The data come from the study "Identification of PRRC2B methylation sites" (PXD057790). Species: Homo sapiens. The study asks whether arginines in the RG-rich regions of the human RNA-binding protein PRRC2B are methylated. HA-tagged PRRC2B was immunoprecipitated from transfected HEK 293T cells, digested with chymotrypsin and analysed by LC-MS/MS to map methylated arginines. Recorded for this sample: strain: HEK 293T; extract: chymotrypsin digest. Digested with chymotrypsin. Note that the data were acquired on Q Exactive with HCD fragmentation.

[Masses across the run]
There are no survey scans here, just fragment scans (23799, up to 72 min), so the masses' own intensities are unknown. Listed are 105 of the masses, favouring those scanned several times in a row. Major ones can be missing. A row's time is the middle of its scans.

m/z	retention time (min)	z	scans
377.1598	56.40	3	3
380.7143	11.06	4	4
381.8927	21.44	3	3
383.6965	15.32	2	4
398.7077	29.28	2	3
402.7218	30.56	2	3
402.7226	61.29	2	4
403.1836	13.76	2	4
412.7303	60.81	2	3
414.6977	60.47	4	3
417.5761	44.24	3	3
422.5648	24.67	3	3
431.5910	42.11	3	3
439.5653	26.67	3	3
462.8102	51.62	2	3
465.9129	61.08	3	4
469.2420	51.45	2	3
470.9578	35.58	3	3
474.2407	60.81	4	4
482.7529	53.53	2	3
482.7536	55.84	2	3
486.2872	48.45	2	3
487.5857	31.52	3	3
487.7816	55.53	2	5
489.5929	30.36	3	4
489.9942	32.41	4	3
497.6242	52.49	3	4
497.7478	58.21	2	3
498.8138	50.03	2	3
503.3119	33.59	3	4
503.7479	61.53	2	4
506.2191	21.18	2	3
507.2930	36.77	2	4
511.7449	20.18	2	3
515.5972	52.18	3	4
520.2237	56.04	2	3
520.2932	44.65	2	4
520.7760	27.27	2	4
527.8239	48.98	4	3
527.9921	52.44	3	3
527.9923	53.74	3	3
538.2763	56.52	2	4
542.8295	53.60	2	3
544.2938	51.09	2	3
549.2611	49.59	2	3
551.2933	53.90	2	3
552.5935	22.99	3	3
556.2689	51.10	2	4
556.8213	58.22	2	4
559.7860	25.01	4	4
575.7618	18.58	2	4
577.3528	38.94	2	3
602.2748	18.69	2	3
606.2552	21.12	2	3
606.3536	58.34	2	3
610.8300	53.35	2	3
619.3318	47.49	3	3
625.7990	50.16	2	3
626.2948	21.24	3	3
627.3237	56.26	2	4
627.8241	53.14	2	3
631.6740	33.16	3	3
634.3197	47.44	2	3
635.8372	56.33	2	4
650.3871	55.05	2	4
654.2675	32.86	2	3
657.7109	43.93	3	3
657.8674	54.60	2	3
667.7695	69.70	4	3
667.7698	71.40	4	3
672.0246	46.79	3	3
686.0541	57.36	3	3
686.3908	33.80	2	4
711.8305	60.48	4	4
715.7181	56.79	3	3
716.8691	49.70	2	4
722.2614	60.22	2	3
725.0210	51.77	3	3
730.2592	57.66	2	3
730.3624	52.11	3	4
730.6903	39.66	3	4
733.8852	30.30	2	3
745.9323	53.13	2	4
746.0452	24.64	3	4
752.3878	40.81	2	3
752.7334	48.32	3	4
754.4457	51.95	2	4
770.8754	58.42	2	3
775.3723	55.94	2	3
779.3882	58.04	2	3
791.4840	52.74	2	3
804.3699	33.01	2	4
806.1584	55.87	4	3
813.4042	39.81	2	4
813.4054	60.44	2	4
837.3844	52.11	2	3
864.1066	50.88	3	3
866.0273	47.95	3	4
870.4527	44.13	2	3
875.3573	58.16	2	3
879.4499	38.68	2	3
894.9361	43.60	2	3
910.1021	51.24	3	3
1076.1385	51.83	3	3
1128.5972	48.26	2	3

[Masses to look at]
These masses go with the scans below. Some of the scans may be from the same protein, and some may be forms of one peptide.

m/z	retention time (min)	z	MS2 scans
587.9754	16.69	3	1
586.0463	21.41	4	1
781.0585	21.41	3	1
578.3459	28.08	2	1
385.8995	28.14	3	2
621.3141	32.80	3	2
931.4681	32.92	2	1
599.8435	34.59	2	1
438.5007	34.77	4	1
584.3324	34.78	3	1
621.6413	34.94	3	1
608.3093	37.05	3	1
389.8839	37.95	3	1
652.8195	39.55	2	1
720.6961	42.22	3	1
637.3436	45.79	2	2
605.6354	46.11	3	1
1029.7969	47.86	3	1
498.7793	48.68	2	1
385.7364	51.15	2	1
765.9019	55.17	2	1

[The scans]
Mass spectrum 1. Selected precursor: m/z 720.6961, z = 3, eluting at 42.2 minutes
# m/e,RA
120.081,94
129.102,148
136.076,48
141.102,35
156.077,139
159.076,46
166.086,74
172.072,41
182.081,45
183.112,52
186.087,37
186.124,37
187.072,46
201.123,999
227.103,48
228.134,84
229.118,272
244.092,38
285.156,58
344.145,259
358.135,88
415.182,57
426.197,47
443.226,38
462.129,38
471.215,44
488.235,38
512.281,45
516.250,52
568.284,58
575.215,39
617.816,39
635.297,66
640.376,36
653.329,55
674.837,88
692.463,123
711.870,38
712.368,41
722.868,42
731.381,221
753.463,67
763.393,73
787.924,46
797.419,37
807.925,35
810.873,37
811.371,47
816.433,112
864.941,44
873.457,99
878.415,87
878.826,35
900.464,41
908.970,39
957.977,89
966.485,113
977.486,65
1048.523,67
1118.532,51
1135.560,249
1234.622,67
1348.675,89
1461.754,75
Peptide matches:
1. DIDANGILNVSAVDKSTGKEN (confidence 99%)
From: Heat shock cognate 71 kDa protein (HSPA8, P11142)
Fragment annotation: {"SA internal": 159.076, "NG internal": 172.072, "AN internal": 186.087, "GK internal": 186.124, "DA internal": 187.072, "a2": 201.123, "LN internal": 228.134, "b2": 229.118, "y2-H2O": 244.092, "NGI internal": 285.156, "b3": 344.145, "DANG internal": 358.135, "b4": 415.182, "y10-NH3 2+": 516.250, "y11 2+": 568.284, "y12 2+": 617.816, "y6": 635.297, "y13 2+": 674.837, "y14-NH3 2+": 722.868, "y14 2+": 731.381, "y7": 763.393, "y15 2+": 787.924, "y16-NH3 2+": 807.925, "y16 2+": 816.433, "y17-NH3 2+": 864.941, "y17 2+": 873.457, "y8": 878.415, "y18-NH3 2+": 900.464, "y18 2+": 908.970, "y19-NH3 2+": 957.977, "y19 2+": 966.485, "y9": 977.486, "y10": 1048.523, "y11-NH3": 1118.532, "y11": 1135.560, "y12": 1234.622, "y13": 1348.675, "y14": 1461.754}

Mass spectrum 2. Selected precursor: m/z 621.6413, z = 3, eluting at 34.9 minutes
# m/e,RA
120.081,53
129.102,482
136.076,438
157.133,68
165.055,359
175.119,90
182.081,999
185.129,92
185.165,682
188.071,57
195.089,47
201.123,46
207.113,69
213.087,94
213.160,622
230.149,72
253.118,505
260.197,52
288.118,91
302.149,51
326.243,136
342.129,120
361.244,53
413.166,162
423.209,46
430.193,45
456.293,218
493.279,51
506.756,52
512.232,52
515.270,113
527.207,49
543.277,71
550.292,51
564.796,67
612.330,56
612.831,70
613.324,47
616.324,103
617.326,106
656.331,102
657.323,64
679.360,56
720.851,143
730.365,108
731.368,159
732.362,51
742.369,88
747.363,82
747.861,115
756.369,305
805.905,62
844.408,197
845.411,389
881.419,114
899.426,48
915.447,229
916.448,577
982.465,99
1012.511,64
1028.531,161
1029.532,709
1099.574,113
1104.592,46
Peptide matches:
1. N[Deamidated]GKELNKSINPDEAVAY (confidence 90%)
From: Heat shock cognate 71 kDa protein (HSPA8, P11142) (or a close relative)
Fragment annotation: {"immonium Y": 136.076, "y1": 182.081, "y2": 253.118, "PDE internal": 342.129, "b4-NH3": 413.166, "b4": 430.193, "PDEAV internal": 512.232, "b5": 543.277, "b10 2+": 550.292, "b12 2+": 656.331, "b6": 657.323, "b13 2+": 720.851, "b14-H2O 2+": 747.363, "b14-NH3 2+": 747.861, "b14 2+": 756.369, "b15 2+": 805.905, "b10": 1099.574}

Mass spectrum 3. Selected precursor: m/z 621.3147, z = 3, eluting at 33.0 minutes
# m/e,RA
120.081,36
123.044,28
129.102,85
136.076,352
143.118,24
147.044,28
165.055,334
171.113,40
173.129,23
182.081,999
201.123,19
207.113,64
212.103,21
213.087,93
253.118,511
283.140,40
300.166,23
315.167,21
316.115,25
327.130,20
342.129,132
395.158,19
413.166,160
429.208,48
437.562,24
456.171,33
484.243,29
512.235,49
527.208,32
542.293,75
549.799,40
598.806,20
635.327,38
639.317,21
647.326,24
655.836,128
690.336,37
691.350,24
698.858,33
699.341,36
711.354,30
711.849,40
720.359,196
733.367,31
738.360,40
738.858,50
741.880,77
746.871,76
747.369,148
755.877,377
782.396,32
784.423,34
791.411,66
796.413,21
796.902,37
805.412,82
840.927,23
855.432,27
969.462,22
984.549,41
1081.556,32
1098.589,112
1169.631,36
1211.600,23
Against scan 2, this peptide measures about 0.98 Da lighter. Recurring here: that scan's y1 and y2. Moved by the same mass, divided by the ion's charge: that scan's b4 to 429.208, b5 to 542.293, b10 to 1098.589, b10 2+ to 549.799, b12 2+ to 655.836.
Peptide matches:
1. NGKELNKSINPDEAVAY (confidence 99%)
From: Heat shock cognate 71 kDa protein (HSPA8, P11142) (or a close relative)
Fragment annotation: {"immonium Y": 136.076, "AV-CO internal": 143.118, "AV internal": 171.113, "SI-CO internal": 173.129, "y1": 182.081, "SI internal": 201.123, "NP internal": 212.103, "PD internal": 213.087, "y2": 253.118, "b3-NH3": 283.140, "b3": 300.166, "GKE internal": 315.167, "DEA internal": 316.115, "NPD internal": 327.130, "PDE internal": 342.129, "PDEA internal": 413.166, "b4": 429.208, "NPDE internal": 456.171, "PDEAV internal": 512.235, "b5": 542.293, "b10 2+": 549.799, "b12-NH3 2+": 647.326, "b12 2+": 655.836, "b13-H2O 2+": 711.354, "b13-NH3 2+": 711.849, "b13 2+": 720.359, "b14-H2O 2+": 746.871, "b14-NH3 2+": 747.369, "b14 2+": 755.877, "b15-H2O 2+": 796.413, "b15-NH3 2+": 796.902, "b15 2+": 805.412, "b16 2+": 840.927, "b9": 984.549, "b10-NH3": 1081.556, "b10": 1098.589}

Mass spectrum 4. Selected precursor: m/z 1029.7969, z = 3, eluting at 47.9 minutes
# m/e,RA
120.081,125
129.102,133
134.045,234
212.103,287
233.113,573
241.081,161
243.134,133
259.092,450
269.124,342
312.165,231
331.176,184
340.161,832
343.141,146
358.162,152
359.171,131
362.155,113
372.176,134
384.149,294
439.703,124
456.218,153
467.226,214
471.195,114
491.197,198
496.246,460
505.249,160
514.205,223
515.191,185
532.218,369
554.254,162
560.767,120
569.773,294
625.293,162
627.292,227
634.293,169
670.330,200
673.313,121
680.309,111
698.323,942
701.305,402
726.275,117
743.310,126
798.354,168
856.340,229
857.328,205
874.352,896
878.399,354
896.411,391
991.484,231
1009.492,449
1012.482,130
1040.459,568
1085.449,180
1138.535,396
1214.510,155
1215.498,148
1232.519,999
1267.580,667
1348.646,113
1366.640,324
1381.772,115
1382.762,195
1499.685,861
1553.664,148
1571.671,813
Peptide matches:
1. QSAGGMPGGMPGGFPGGGAPPSGGASSGP[Oxidation]TIEEVD selected as M+1 (confidence 25%)
2. QSAGGMPGGMPGGFPGGGAP[Oxidation]PSGGASSGPTIEEVD selected as M+1 (confidence 25%)
3. QSAGGMPGGMPGGFPGGGAPP[Oxidation]SGGASSGPTIEEVD selected as M+1 (confidence 25%)
4. QSAGGMPGGMPGGFP[Oxidation]GGGAPPSGGASSGPTIEEVD selected as M+1 (confidence 15%)
From: Heat shock cognate 71 kDa protein (HSPA8, P11142)
Fragment annotation (best match): {"immonium F": 120.081, "y1": 134.045, "PGG internal": 212.103, "y2": 233.113, "b3-H2O": 269.124, "PGGGA internal": 340.161, "GGMP internal": 343.141, "EEV internal": 358.162, "PGGF internal": 359.171, "y3": 362.155, "IEE internal": 372.176, "b5-NH3": 384.149, "PPSGGA internal": 467.226, "y4": 491.197, "b6-H2O": 514.205, "b6-NH3": 515.191, "b6": 532.218, "b9": 743.310, "b10-H2O": 856.340, "b10-NH3": 857.328, "b10": 874.352, "b13": 1085.449, "b14-H2O": 1214.510, "b14-NH3": 1215.498, "b14": 1232.519, "b19-H2O": 1553.664, "b19": 1571.671}

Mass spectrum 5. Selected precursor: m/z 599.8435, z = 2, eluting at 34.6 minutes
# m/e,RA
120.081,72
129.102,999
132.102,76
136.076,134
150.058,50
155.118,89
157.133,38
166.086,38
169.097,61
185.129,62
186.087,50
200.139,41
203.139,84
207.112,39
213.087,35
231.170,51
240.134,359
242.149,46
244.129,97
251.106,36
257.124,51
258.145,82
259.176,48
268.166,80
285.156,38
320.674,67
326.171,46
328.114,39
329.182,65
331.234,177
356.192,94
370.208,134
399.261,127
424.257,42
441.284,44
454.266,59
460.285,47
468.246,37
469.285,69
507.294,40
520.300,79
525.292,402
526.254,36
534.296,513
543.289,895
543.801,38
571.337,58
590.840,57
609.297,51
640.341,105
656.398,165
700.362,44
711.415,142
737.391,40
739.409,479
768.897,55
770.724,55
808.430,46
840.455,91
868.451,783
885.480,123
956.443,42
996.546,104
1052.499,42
Peptide matches:
1. RGTLDPVEKAL (confidence 99%)
From: Heat shock cognate 71 kDa protein (HSPA8, P11142)
Fragment annotation: {"y1": 132.102, "y2-H2O": 185.129, "KA internal": 200.139, "y2": 203.139, "DP internal": 213.087, "EK-H2O internal": 240.134, "EK internal": 258.145, "b6 2+": 320.674, "LDP internal": 326.171, "EKA internal": 329.182, "y3": 331.234, "b7 2+": 370.208, "PVEK internal": 454.266, "b10-H2O 2+": 525.292, "b10 2+": 534.296, "b5": 543.289, "p-H2O 2+": 590.840, "b6": 640.341, "y6": 656.398, "a7": 711.415, "b7": 739.409, "a8": 840.455, "b8": 868.451, "b9": 996.546}

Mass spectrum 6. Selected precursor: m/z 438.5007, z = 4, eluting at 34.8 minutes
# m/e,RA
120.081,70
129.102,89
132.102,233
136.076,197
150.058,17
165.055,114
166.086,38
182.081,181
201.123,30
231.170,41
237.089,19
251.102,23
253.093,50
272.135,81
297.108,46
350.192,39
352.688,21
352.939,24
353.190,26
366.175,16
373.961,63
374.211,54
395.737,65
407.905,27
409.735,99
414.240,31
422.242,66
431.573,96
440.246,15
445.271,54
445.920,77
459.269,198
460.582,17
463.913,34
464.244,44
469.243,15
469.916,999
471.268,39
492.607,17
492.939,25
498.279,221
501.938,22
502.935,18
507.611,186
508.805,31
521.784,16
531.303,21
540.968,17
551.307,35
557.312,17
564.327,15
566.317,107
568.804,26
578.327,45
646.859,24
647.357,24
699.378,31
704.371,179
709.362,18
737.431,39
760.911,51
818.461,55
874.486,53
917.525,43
Peptide matches:
1. RDAKLDKSQIHDIVL (confidence 99%)
From: Heat shock cognate 71 kDa protein (HSPA8, P11142)
Fragment annotation: {"y1": 132.102, "y2": 231.170, "HD internal": 253.093, "b2": 272.135, "b6 2+": 350.192, "IHD internal": 366.175, "b7 2+": 414.240, "b11 3+": 431.573, "b12 3+": 469.916, "b4": 471.268, "b13 3+": 507.611, "b9 2+": 521.784, "b10 2+": 578.327, "b11 2+": 646.859, "b11 2+ isotope": 647.357, "b6": 699.378, "b12 2+": 704.371, "b13 2+": 760.911}

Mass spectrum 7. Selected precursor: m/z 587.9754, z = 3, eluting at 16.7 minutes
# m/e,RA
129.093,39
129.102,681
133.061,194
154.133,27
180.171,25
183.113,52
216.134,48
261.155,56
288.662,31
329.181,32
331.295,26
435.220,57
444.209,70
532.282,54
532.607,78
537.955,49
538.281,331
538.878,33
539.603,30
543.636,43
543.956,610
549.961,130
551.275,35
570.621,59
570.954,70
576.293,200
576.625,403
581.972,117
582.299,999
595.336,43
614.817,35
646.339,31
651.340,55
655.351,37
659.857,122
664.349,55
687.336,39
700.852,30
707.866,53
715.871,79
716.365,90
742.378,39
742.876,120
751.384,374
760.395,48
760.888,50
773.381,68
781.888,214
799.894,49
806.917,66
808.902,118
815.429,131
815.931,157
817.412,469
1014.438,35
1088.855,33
Peptide matches:
1. KAEDEKQRDKVSSKN (confidence 99%)
From: Heat shock cognate 71 kDa protein (HSPA8, P11142)
Fragment annotation: {"y1": 133.061, "b2-NH3": 183.113, "SK internal": 216.134, "y2": 261.155, "b3": 329.181, "y4": 435.220, "b4": 444.209, "p-H2O 3+": 581.972, "p-NH3 3+": 582.299, "y10 2+": 595.336, "b10 2+": 614.817, "y11-NH3 2+": 651.340, "b11-H2O 2+": 655.351, "y11 2+": 659.857, "b11 2+": 664.349, "b12 2+": 707.866, "b13-H2O 2+": 742.378, "b13-NH3 2+": 742.876, "b13 2+": 751.384, "y13-NH3 2+": 773.381, "y13 2+": 781.888, "b14-NH3 2+": 806.917, "y14-NH3 2+": 808.902, "b14 2+": 815.429, "b14 2+ isotope": 815.931, "y14 2+": 817.412}

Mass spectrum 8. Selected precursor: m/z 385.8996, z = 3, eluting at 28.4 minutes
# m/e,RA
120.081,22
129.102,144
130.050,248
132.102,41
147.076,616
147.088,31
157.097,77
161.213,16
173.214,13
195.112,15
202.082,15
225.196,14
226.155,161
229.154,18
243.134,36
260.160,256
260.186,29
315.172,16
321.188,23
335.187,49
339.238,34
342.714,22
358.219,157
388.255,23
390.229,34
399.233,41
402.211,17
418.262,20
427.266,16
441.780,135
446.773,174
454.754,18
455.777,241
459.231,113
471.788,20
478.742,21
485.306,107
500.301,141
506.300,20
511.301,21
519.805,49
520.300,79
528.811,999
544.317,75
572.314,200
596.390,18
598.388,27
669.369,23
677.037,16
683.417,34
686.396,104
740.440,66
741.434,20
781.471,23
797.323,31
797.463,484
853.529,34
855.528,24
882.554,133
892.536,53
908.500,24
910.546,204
Peptide matches:
1. VGGSTRIPKIQ (confidence 99%)
From: Heat shock cognate 71 kDa protein (HSPA8, P11142) (or a close relative)
Fragment annotation: {"a2": 129.102, "y1-NH3": 130.050, "y1": 147.076, "b2": 157.097, "GGS internal": 202.082, "PK internal": 226.155, "y2-NH3": 243.134, "y2": 260.160, "IPK internal": 339.238, "y3": 388.255, "GSTR internal": 402.211, "y8 2+": 471.788, "y4": 485.306, "y9 2+": 500.301, "y10-H2O 2+": 519.805, "y10-NH3 2+": 520.300, "y10 2+": 528.811, "y5": 598.388}

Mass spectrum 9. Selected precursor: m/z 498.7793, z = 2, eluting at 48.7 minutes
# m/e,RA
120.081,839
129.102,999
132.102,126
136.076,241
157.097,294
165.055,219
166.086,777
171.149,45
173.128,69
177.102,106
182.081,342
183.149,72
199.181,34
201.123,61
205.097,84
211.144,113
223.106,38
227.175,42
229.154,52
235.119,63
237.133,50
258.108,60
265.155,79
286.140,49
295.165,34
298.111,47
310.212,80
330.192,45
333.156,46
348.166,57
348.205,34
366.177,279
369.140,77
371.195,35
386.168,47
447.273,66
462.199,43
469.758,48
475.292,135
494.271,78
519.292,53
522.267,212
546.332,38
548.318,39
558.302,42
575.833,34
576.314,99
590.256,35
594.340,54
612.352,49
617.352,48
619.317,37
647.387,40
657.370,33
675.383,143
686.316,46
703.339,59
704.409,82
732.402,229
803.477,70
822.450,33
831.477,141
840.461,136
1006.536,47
Peptide matches:
1. GVEVHPLVF (confidence 99%)
From: GTP-binding nuclear protein Ran (RAN, P62826)
Fragment annotation: {"immonium F": 120.081, "a2": 129.102, "b2": 157.097, "y1": 166.086, "PL-CO internal": 183.149, "PL internal": 211.144, "HP internal": 235.119, "VH internal": 237.133, "y2": 265.155, "b3": 286.140, "PLV internal": 310.212, "EVH-H2O internal": 348.166, "HPL internal": 348.205, "EVH internal": 366.177, "VHPL internal": 447.273, "y4": 475.292, "a5": 494.271, "b5": 522.267, "y5": 612.352, "b6": 619.317, "a7": 704.409, "b7": 732.402, "a8": 803.477, "y7-H2O": 822.450, "b8": 831.477, "y7": 840.461}

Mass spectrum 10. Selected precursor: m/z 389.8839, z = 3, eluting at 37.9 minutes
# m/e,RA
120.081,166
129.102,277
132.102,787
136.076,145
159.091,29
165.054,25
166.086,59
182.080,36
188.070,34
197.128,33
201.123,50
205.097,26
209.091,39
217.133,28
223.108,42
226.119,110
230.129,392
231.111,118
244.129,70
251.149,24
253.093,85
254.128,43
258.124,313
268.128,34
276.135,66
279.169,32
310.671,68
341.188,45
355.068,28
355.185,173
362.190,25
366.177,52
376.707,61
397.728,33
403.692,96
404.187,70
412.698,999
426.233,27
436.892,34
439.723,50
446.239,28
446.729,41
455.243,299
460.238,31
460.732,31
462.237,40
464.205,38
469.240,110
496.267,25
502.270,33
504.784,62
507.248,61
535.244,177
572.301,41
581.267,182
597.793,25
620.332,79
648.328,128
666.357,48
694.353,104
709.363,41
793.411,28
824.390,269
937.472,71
Compared with scan 6, this peptide measures about 583.34 Da lighter. Shared peaks include that scan's y1. Shifted by that mass, divided by the ion's charge: scan 6's b11 2+ to 355.185 (b6 2+ here), b12 2+ to 412.698 (b7 2+ here), b13 2+ to 469.240 (b8 2+ here).
Peptide matches:
1. DKSQIHDIVL (confidence 98%)
From: Heat shock cognate 71 kDa protein (HSPA8, P11142)
Fragment annotation: {"y1": 132.102, "b3 2+": 166.086, "b2-H2O": 226.119, "b2": 244.129, "IH internal": 251.149, "HD internal": 253.093, "b6 2+": 355.185, "IHD internal": 366.177, "b7-H2O 2+": 403.692, "b7-NH3 2+": 404.187, "b7 2+": 412.698, "b8-H2O 2+": 460.238, "b8-NH3 2+": 460.732, "b8 2+": 469.240, "b5": 572.301, "b6": 709.363, "b7": 824.390, "b8": 937.472}

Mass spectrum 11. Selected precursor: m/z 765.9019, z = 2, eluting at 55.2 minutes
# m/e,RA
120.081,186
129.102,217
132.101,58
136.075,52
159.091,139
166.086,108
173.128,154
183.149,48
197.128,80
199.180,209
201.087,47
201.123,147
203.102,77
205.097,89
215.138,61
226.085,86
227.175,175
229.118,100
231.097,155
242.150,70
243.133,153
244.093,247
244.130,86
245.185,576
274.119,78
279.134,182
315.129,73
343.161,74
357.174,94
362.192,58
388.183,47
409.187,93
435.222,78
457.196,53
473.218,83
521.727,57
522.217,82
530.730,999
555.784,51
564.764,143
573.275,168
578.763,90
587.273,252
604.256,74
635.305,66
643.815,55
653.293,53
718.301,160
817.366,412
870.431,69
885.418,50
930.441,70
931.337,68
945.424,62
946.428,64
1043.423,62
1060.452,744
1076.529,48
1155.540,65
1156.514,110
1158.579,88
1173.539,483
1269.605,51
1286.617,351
Peptide matches:
1. SGDKSENVQDLLLL (confidence 99%)
From: Heat shock cognate 71 kDa protein (HSPA8, P11142)
Fragment annotation: {"y1": 132.101, "DL-CO internal": 201.123, "y2-H2O": 227.175, "DL internal": 229.118, "EN internal": 244.093, "DK internal": 244.130, "y2": 245.185, "ENV internal": 343.161, "QDL internal": 357.174, "b4": 388.183, "b8 2+": 409.187, "b9 2+": 473.218, "b10-H2O 2+": 521.727, "b10-NH3 2+": 522.217, "b10 2+": 530.730, "b11-NH3 2+": 578.763, "b11 2+": 587.273, "b6": 604.256, "b12-NH3 2+": 635.305, "b12 2+": 643.815, "b7": 718.301, "b8": 817.366, "b9": 945.424, "b9 isotope": 946.428, "b10-NH3": 1043.423, "b10": 1060.452, "b11-NH3": 1156.514, "b11": 1173.539, "b12-NH3": 1269.605, "b12": 1286.617}

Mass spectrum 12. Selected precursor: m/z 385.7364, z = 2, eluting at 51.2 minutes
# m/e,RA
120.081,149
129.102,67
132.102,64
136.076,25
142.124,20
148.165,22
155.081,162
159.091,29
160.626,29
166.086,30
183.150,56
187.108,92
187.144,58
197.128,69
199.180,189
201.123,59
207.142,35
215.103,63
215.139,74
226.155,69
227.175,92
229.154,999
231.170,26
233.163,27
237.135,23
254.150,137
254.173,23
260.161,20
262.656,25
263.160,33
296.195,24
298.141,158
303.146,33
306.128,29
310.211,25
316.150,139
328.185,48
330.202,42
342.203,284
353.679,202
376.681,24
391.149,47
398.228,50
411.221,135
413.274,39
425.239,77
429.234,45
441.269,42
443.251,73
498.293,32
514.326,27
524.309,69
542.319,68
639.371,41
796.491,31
Peptide matches:
1. LLDVTPL (confidence 90%)
From: Heat shock cognate 71 kDa protein (HSPA8, P11142) (or a close relative)
Fragment annotation: {"y1": 132.102, "DV-CO internal": 187.108, "a2": 199.180, "VT internal": 201.123, "DV internal": 215.103, "b2": 227.175, "y2": 229.154, "DVT-H2O internal": 298.141, "DVT internal": 316.150, "LDV internal": 328.185, "y3": 330.202, "b3": 342.203, "a4": 413.274, "LDVT internal": 429.234, "b4": 441.269, "a5": 514.326, "b5-H2O": 524.309, "b5": 542.319, "b6": 639.371}

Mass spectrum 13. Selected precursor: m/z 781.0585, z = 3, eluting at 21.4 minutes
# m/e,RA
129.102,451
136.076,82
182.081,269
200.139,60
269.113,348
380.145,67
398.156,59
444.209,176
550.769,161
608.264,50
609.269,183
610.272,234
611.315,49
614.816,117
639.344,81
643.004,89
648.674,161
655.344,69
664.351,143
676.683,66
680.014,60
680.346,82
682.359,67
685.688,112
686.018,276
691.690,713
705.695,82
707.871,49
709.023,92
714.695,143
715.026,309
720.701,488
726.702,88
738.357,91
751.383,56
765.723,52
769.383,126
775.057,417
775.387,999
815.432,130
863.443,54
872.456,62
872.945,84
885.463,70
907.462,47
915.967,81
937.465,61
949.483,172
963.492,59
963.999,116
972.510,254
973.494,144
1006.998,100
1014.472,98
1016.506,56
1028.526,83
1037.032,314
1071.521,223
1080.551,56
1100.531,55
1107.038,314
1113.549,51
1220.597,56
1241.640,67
Against scan 7, this peptide measures about 579.25 Da heavier. Shared peaks include scan 7's b4, b10 2+, b11 2+, b12 2+, b13 2+ and b14 2+. Moved by the same mass, divided by the ion's charge: that scan's y4 to 1014.472 (y9 here), y11 2+ to 949.483 (y16 2+ here), y13 2+ to 1071.521 (y18 2+ here), y14 2+ to 1107.038 (y19 2+ here).
Peptide matches:
1. KAEDEKQRDKVSSKNSLESY (confidence 99%)
From: Heat shock cognate 71 kDa protein (HSPA8, P11142)
Fragment annotation: {"immonium Y": 136.076, "y1": 182.081, "b2": 200.139, "y2": 269.113, "y3-H2O": 380.145, "y3": 398.156, "b4": 444.209, "b9 2+": 550.769, "b10 2+": 614.816, "b11-H2O 2+": 655.344, "b11 2+": 664.351, "b12 2+": 707.871, "y19 3+": 738.357, "b13 2+": 751.383, "p-H2O 3+": 775.057, "p-NH3 3+": 775.387, "b14 2+": 815.432, "b15-H2O 2+": 863.443, "b15 2+": 872.456, "b16-NH3 2+": 907.462, "b16 2+": 915.967, "y16 2+": 949.483, "b17-NH3 2+": 963.999, "b17 2+": 972.510, "y17 2+": 1006.998, "y9": 1014.472, "b18-NH3 2+": 1028.526, "b18 2+": 1037.032, "y18 2+": 1071.521, "b19 2+": 1080.551, "b9": 1100.531, "y19 2+": 1107.038, "y10": 1113.549, "y11": 1241.640}

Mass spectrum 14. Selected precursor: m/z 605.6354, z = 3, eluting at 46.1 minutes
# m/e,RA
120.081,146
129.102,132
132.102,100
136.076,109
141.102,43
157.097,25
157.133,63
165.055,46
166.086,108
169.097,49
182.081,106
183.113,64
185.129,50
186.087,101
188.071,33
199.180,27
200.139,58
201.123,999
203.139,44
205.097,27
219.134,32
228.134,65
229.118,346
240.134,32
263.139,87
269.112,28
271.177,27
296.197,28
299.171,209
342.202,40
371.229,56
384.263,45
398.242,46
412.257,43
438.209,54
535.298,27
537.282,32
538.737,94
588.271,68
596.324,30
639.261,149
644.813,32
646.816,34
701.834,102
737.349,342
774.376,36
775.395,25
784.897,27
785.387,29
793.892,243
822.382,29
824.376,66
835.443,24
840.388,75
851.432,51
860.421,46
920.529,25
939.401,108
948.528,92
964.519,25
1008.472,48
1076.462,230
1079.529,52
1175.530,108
Peptide matches:
1. DLIANIVHDGKPSEGSY (confidence 99%)
From: Ubiquitin carboxyl-terminal hydrolase 39 (USP39, Q53GS9)
Fragment annotation: {"immonium Y": 136.076, "IA-CO internal": 157.133, "y1": 182.081, "IA internal": 185.129, "AN internal": 186.087, "NI-CO internal": 200.139, "a2": 201.123, "NI internal": 228.134, "b2": 229.118, "y2": 269.112, "IAN internal": 299.171, "b3": 342.202, "ANIV internal": 398.242, "LIAN internal": 412.257, "HDGK internal": 438.209, "y10 2+": 538.737, "y11 2+": 588.271, "y6": 639.261, "y12 2+": 644.813, "y13 2+": 701.834, "y14 2+": 737.349, "y15-NH3 2+": 785.387, "y15 2+": 793.892, "y8": 824.376, "y9": 939.401, "y10": 1076.462, "y11": 1175.530}

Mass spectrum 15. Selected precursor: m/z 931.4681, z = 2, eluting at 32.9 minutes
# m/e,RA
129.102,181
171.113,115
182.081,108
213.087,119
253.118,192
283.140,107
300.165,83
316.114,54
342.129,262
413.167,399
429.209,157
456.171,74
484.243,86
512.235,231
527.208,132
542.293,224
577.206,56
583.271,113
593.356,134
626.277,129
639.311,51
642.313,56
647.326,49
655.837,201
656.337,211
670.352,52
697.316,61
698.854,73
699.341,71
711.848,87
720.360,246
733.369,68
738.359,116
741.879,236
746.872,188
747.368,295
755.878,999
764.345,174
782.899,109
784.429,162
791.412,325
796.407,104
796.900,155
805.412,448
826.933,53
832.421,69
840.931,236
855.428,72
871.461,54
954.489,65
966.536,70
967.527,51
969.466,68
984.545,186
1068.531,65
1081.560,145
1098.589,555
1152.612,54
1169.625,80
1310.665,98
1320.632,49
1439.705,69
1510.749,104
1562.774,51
The same neutral mass as scan 3, at another charge and at about the same time. The peaks in common include scan 3's b10, b12 2+, b13 2+, b14 2+, b15 2+, b16 2+, y1 and y2.
Peptide matches:
1. NGKELNKSINPDEAVAY (confidence 99%)
From: Heat shock cognate 71 kDa protein (HSPA8, P11142) (or a close relative)
Fragment annotation: {"AV internal": 171.113, "y1": 182.081, "PD internal": 213.087, "y2": 253.118, "b3-NH3": 283.140, "b3": 300.165, "DEA internal": 316.114, "PDE internal": 342.129, "PDEA internal": 413.167, "b4": 429.209, "NPDE internal": 456.171, "PDEAV internal": 512.235, "b5": 542.293, "PDEAVA internal": 583.271, "b6-NH3": 639.311, "b12-NH3 2+": 647.326, "b12 2+": 655.837, "b6": 656.337, "b13-NH3 2+": 711.848, "b13 2+": 720.360, "b14-H2O 2+": 746.872, "b14-NH3 2+": 747.368, "b14 2+": 755.878, "y7": 764.345, "b7": 784.429, "b15-H2O 2+": 796.407, "b15-NH3 2+": 796.900, "b15 2+": 805.412, "b16-NH3 2+": 832.421, "b16 2+": 840.931, "b8": 871.461, "b9-H2O": 966.536, "b9-NH3": 967.527, "b9": 984.545, "b10-NH3": 1081.560, "b10": 1098.589, "b12": 1310.665, "y12": 1320.632, "b13": 1439.705, "b14": 1510.749, "y14": 1562.774}

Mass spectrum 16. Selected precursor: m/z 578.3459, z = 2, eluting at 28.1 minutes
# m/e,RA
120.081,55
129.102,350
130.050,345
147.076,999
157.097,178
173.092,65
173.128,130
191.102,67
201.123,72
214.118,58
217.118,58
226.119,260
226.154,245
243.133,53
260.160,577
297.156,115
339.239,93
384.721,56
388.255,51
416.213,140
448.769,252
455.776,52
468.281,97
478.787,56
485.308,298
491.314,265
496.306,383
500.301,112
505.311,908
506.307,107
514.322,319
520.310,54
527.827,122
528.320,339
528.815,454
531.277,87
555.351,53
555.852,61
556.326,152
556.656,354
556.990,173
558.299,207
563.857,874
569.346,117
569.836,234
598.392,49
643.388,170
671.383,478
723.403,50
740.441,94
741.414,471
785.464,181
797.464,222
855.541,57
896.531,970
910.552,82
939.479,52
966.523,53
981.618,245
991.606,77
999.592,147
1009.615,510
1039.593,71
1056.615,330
The same neutral mass as scan 8, at another charge and at about the same time. The peaks in common include scan 8's b2, y1, y2, y3, y4, y5, y9 2+ and y10 2+.
Peptide matches:
1. VGGSTRIPKIQ (confidence 99%)
From: Heat shock cognate 71 kDa protein (HSPA8, P11142) (or a close relative)
Fragment annotation: {"a2": 129.102, "y1-NH3": 130.050, "y1": 147.076, "b2": 157.097, "b3": 214.118, "PK internal": 226.154, "y2-NH3": 243.133, "y2": 260.160, "IPK internal": 339.239, "b8 2+": 384.721, "y3": 388.255, "b9 2+": 448.769, "y4-NH3": 468.281, "y4": 485.308, "b10-H2O 2+": 496.306, "y9 2+": 500.301, "b10 2+": 505.311, "y10 2+": 528.815, "b6": 558.299, "p-H2O 2+": 569.346, "p-NH3 2+": 569.836, "y5": 598.392, "a7": 643.388, "b7": 671.383, "y7": 855.541, "b9": 896.531, "a10": 981.618, "b10-H2O": 991.606, "y9": 999.592, "b10": 1009.615, "y10-NH3": 1039.593, "y10": 1056.615}

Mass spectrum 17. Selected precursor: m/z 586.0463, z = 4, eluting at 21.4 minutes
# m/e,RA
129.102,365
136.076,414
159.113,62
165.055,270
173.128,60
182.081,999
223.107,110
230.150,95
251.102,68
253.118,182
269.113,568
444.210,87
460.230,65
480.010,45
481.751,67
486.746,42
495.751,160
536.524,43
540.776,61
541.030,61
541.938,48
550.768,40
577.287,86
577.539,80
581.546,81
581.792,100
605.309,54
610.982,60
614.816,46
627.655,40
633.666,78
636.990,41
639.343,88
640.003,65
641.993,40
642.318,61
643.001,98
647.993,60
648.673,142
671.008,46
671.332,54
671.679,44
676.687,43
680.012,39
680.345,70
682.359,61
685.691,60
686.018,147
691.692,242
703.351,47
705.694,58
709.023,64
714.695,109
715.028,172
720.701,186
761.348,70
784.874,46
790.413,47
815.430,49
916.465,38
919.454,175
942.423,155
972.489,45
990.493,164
The same neutral mass as scan 13, at another charge and at about the same time. Recurring here: scan 13's b4, b9 2+, b10 2+, b14 2+, y1 and y2.
Peptide matches:
1. KAEDEKQRDKVSSKNSLESY (confidence 99%)
From: Heat shock cognate 71 kDa protein (HSPA8, P11142)
Fragment annotation: {"immonium Y": 136.076, "y1": 182.081, "y2-H2O": 251.102, "y2": 269.113, "b4": 444.210, "b9 2+": 550.768, "p-H2O 4+": 581.546, "p-NH3 4+": 581.792, "b16 3+": 610.982, "b10 2+": 614.816, "b17 3+": 648.673, "b18 3+": 691.692, "b19 3+": 720.701, "b14 2+": 815.430}

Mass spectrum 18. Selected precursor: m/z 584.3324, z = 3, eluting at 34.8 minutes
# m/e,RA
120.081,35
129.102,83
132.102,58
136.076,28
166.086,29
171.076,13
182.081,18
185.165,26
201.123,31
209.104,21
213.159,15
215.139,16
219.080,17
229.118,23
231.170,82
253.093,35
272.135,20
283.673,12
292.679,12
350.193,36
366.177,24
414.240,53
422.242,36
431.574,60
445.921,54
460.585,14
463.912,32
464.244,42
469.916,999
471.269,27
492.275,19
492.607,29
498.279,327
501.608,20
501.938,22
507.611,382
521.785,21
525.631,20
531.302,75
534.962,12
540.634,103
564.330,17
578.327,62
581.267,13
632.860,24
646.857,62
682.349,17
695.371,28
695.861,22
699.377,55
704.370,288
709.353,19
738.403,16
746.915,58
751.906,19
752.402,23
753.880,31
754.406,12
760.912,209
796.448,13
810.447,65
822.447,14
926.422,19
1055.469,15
The same neutral mass as scan 6, in a different charge state and at about the same time. Recurring here: that scan's b7 2+, b9 2+, b10 2+, b11 2+, b12 2+, b13 2+, y1 and y2.
Peptide matches:
1. RDAKLDKSQIHDIVL (confidence 99%)
From: Heat shock cognate 71 kDa protein (HSPA8, P11142)
Fragment annotation: {"y1": 132.102, "y2-H2O": 213.159, "y2": 231.170, "b2": 272.135, "b5-H2O 2+": 283.673, "b5 2+": 292.679, "b6 2+": 350.193, "IHD internal": 366.177, "b7 2+": 414.240, "b4": 471.269, "b9 2+": 521.785, "b10 2+": 578.327, "b11 2+": 646.857, "b6-NH3": 682.349, "b12-H2O 2+": 695.371, "b12-NH3 2+": 695.861, "b6": 699.377, "b12 2+": 704.370, "b13-H2O 2+": 751.906, "b13-NH3 2+": 752.402, "b13 2+": 760.912, "b14 2+": 810.447}

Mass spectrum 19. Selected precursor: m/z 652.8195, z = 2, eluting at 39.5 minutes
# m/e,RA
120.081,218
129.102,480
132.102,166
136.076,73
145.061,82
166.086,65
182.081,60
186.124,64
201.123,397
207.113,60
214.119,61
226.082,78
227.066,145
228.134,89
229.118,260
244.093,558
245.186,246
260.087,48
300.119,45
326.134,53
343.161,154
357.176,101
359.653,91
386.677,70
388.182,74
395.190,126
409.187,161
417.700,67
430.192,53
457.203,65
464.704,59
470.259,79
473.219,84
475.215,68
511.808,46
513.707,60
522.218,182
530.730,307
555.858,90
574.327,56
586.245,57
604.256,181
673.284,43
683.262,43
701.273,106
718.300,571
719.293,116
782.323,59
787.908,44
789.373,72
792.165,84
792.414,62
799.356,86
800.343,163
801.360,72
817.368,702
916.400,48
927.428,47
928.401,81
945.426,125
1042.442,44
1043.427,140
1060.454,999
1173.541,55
Against scan 11, the neutral mass is about 226.16 Da lighter. Shared peaks include that scan's b8 2+, b9, b9 2+, b10, b10 2+, b11, y1 and y2.
Peptide matches:
1. SGDKSENVQDLL (confidence 99%)
From: Heat shock cognate 71 kDa protein (HSPA8, P11142)
Fragment annotation: {"y1": 132.102, "b2": 145.061, "NV-CO internal": 186.124, "DL-CO internal": 201.123, "NV internal": 214.119, "EN-H2O internal": 226.082, "VQ internal": 228.134, "DL internal": 229.118, "EN internal": 244.093, "y2": 245.186, "b3": 260.087, "ENV internal": 343.161, "QDL internal": 357.176, "b7 2+": 359.653, "b4": 388.182, "b8 2+": 409.187, "SENV internal": 430.192, "b5-H2O": 457.203, "b9-NH3 2+": 464.704, "y4-H2O": 470.259, "b9 2+": 473.219, "b5": 475.215, "b10-NH3 2+": 522.218, "b10 2+": 530.730, "b6-H2O": 586.245, "b6": 604.256, "b7-NH3": 701.273, "b7": 718.300, "a8": 789.373, "b8-H2O": 799.356, "b8-NH3": 800.343, "b8": 817.368, "b9-NH3": 928.401, "b9": 945.426, "b10-H2O": 1042.442, "b10-NH3": 1043.427, "b10": 1060.454, "b11": 1173.541}

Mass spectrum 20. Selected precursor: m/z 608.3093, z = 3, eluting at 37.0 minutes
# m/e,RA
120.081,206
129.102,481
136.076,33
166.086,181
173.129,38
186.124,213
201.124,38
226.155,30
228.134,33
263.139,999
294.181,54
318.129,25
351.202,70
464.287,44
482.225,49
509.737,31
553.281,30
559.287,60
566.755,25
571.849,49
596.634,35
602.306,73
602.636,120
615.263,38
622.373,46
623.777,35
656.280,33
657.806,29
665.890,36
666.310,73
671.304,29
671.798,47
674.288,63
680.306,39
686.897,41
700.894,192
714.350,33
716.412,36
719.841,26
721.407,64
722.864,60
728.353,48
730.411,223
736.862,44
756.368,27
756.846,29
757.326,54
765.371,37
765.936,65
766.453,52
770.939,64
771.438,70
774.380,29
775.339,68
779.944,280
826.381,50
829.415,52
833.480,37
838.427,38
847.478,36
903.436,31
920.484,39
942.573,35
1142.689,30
Peptide matches:
1. EGERAMTKDNNLLGKF (confidence 99%)
From: Heat shock cognate 71 kDa protein (HSPA8, P11142) (or a close relative)
Fragment annotation: {"immonium F": 120.081, "y1": 166.086, "y2": 294.181, "y3": 351.202, "y4": 464.287, "b9 2+": 509.737, "b10 2+": 566.755, "p-H2O 3+": 602.306, "p-NH3 3+": 602.636, "b11-NH3 2+": 615.263, "b11 2+": 623.777, "b6-H2O": 656.280, "b6": 674.288, "b13-NH3 2+": 728.353, "b13 2+": 736.862, "b14-H2O 2+": 756.368, "b7-H2O": 757.326, "b14 2+": 765.371, "b7": 775.339, "b15 2+": 829.415, "y15-H2O 2+": 838.427, "b8": 903.436, "y8": 920.484}

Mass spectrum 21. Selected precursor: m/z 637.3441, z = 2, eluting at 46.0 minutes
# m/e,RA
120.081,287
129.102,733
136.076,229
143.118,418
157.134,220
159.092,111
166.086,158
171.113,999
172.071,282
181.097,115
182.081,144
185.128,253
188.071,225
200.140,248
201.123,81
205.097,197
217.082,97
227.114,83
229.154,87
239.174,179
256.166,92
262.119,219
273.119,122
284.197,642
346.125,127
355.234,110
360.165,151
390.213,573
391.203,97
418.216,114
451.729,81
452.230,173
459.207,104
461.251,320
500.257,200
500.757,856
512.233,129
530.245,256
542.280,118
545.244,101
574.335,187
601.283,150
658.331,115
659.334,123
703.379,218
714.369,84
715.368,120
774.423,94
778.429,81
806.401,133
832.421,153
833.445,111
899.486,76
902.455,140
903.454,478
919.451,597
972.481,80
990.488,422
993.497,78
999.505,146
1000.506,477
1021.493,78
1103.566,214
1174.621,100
Peptide matches:
1. VALASEELAKGW (confidence 99%)
From: Extended synaptotagmin-2 (ESYT2, A0FGR8)
Fragment annotation: {"a2": 143.118, "immonium W": 159.092, "b2": 171.113, "y1": 205.097, "ALA internal": 256.166, "y2": 262.119, "b3": 284.197, "SEE internal": 346.125, "b4": 355.234, "y3": 390.213, "SEEL internal": 459.207, "y4": 461.251, "y5": 574.335, "y6": 703.379, "y7": 832.421, "y8": 919.451, "y9-H2O": 972.481, "y9": 990.488, "y10": 1103.566}

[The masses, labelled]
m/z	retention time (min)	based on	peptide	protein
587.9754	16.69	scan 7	KAEDEKQRDKVSSKN	HSPA8
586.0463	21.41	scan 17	KAEDEKQRDKVSSKNSLESY	HSPA8
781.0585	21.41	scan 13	KAEDEKQRDKVSSKNSLESY	HSPA8
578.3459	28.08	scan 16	VGGSTRIPKIQ	HSPA8 (or a close relative)
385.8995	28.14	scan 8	VGGSTRIPKIQ	HSPA8 (or a close relative)
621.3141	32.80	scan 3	NGKELNKSINPDEAVAY	HSPA8 (or a close relative)
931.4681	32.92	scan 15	NGKELNKSINPDEAVAY	HSPA8 (or a close relative)
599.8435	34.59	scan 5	RGTLDPVEKAL	HSPA8
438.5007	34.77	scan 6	RDAKLDKSQIHDIVL	HSPA8
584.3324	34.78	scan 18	RDAKLDKSQIHDIVL	HSPA8
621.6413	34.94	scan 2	N[Deamidated]GKELNKSINPDEAVAY	HSPA8 (or a close relative)
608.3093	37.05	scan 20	EGERAMTKDNNLLGKF	HSPA8 (or a close relative)
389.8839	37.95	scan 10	DKSQIHDIVL	HSPA8
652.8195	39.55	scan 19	SGDKSENVQDLL	HSPA8
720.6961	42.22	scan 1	DIDANGILNVSAVDKSTGKEN	HSPA8
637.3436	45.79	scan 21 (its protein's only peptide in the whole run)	VALASEELAKGW	ESYT2 (rests on one peptide)
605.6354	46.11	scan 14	DLIANIVHDGKPSEGSY	USP39
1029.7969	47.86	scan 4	QSAGGMPGGMPGGFPGGGAPPSGGASSGP[Oxidation]TIEEVD selected as M+1 (site uncertain)	HSPA8
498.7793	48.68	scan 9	GVEVHPLVF	RAN
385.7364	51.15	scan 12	LLDVTPL	HSPA8 (or a close relative)
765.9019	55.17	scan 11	SGDKSENVQDLLLL	HSPA8

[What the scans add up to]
- Scans 1, 2, 3, 4, 5, 6, 7, 8, 10, 11, 12, 13, 15, 16, 17, 18, 19 and 20: 13 peptides of Heat shock cognate 71 kDa protein (HSPA8, P11142). These scans cover residues 311-347, 355-371, 381-399, 444-459, 479-499, 526-545 and 612-646 of its 646 residues. 4 of the peptides could also come from a close relative.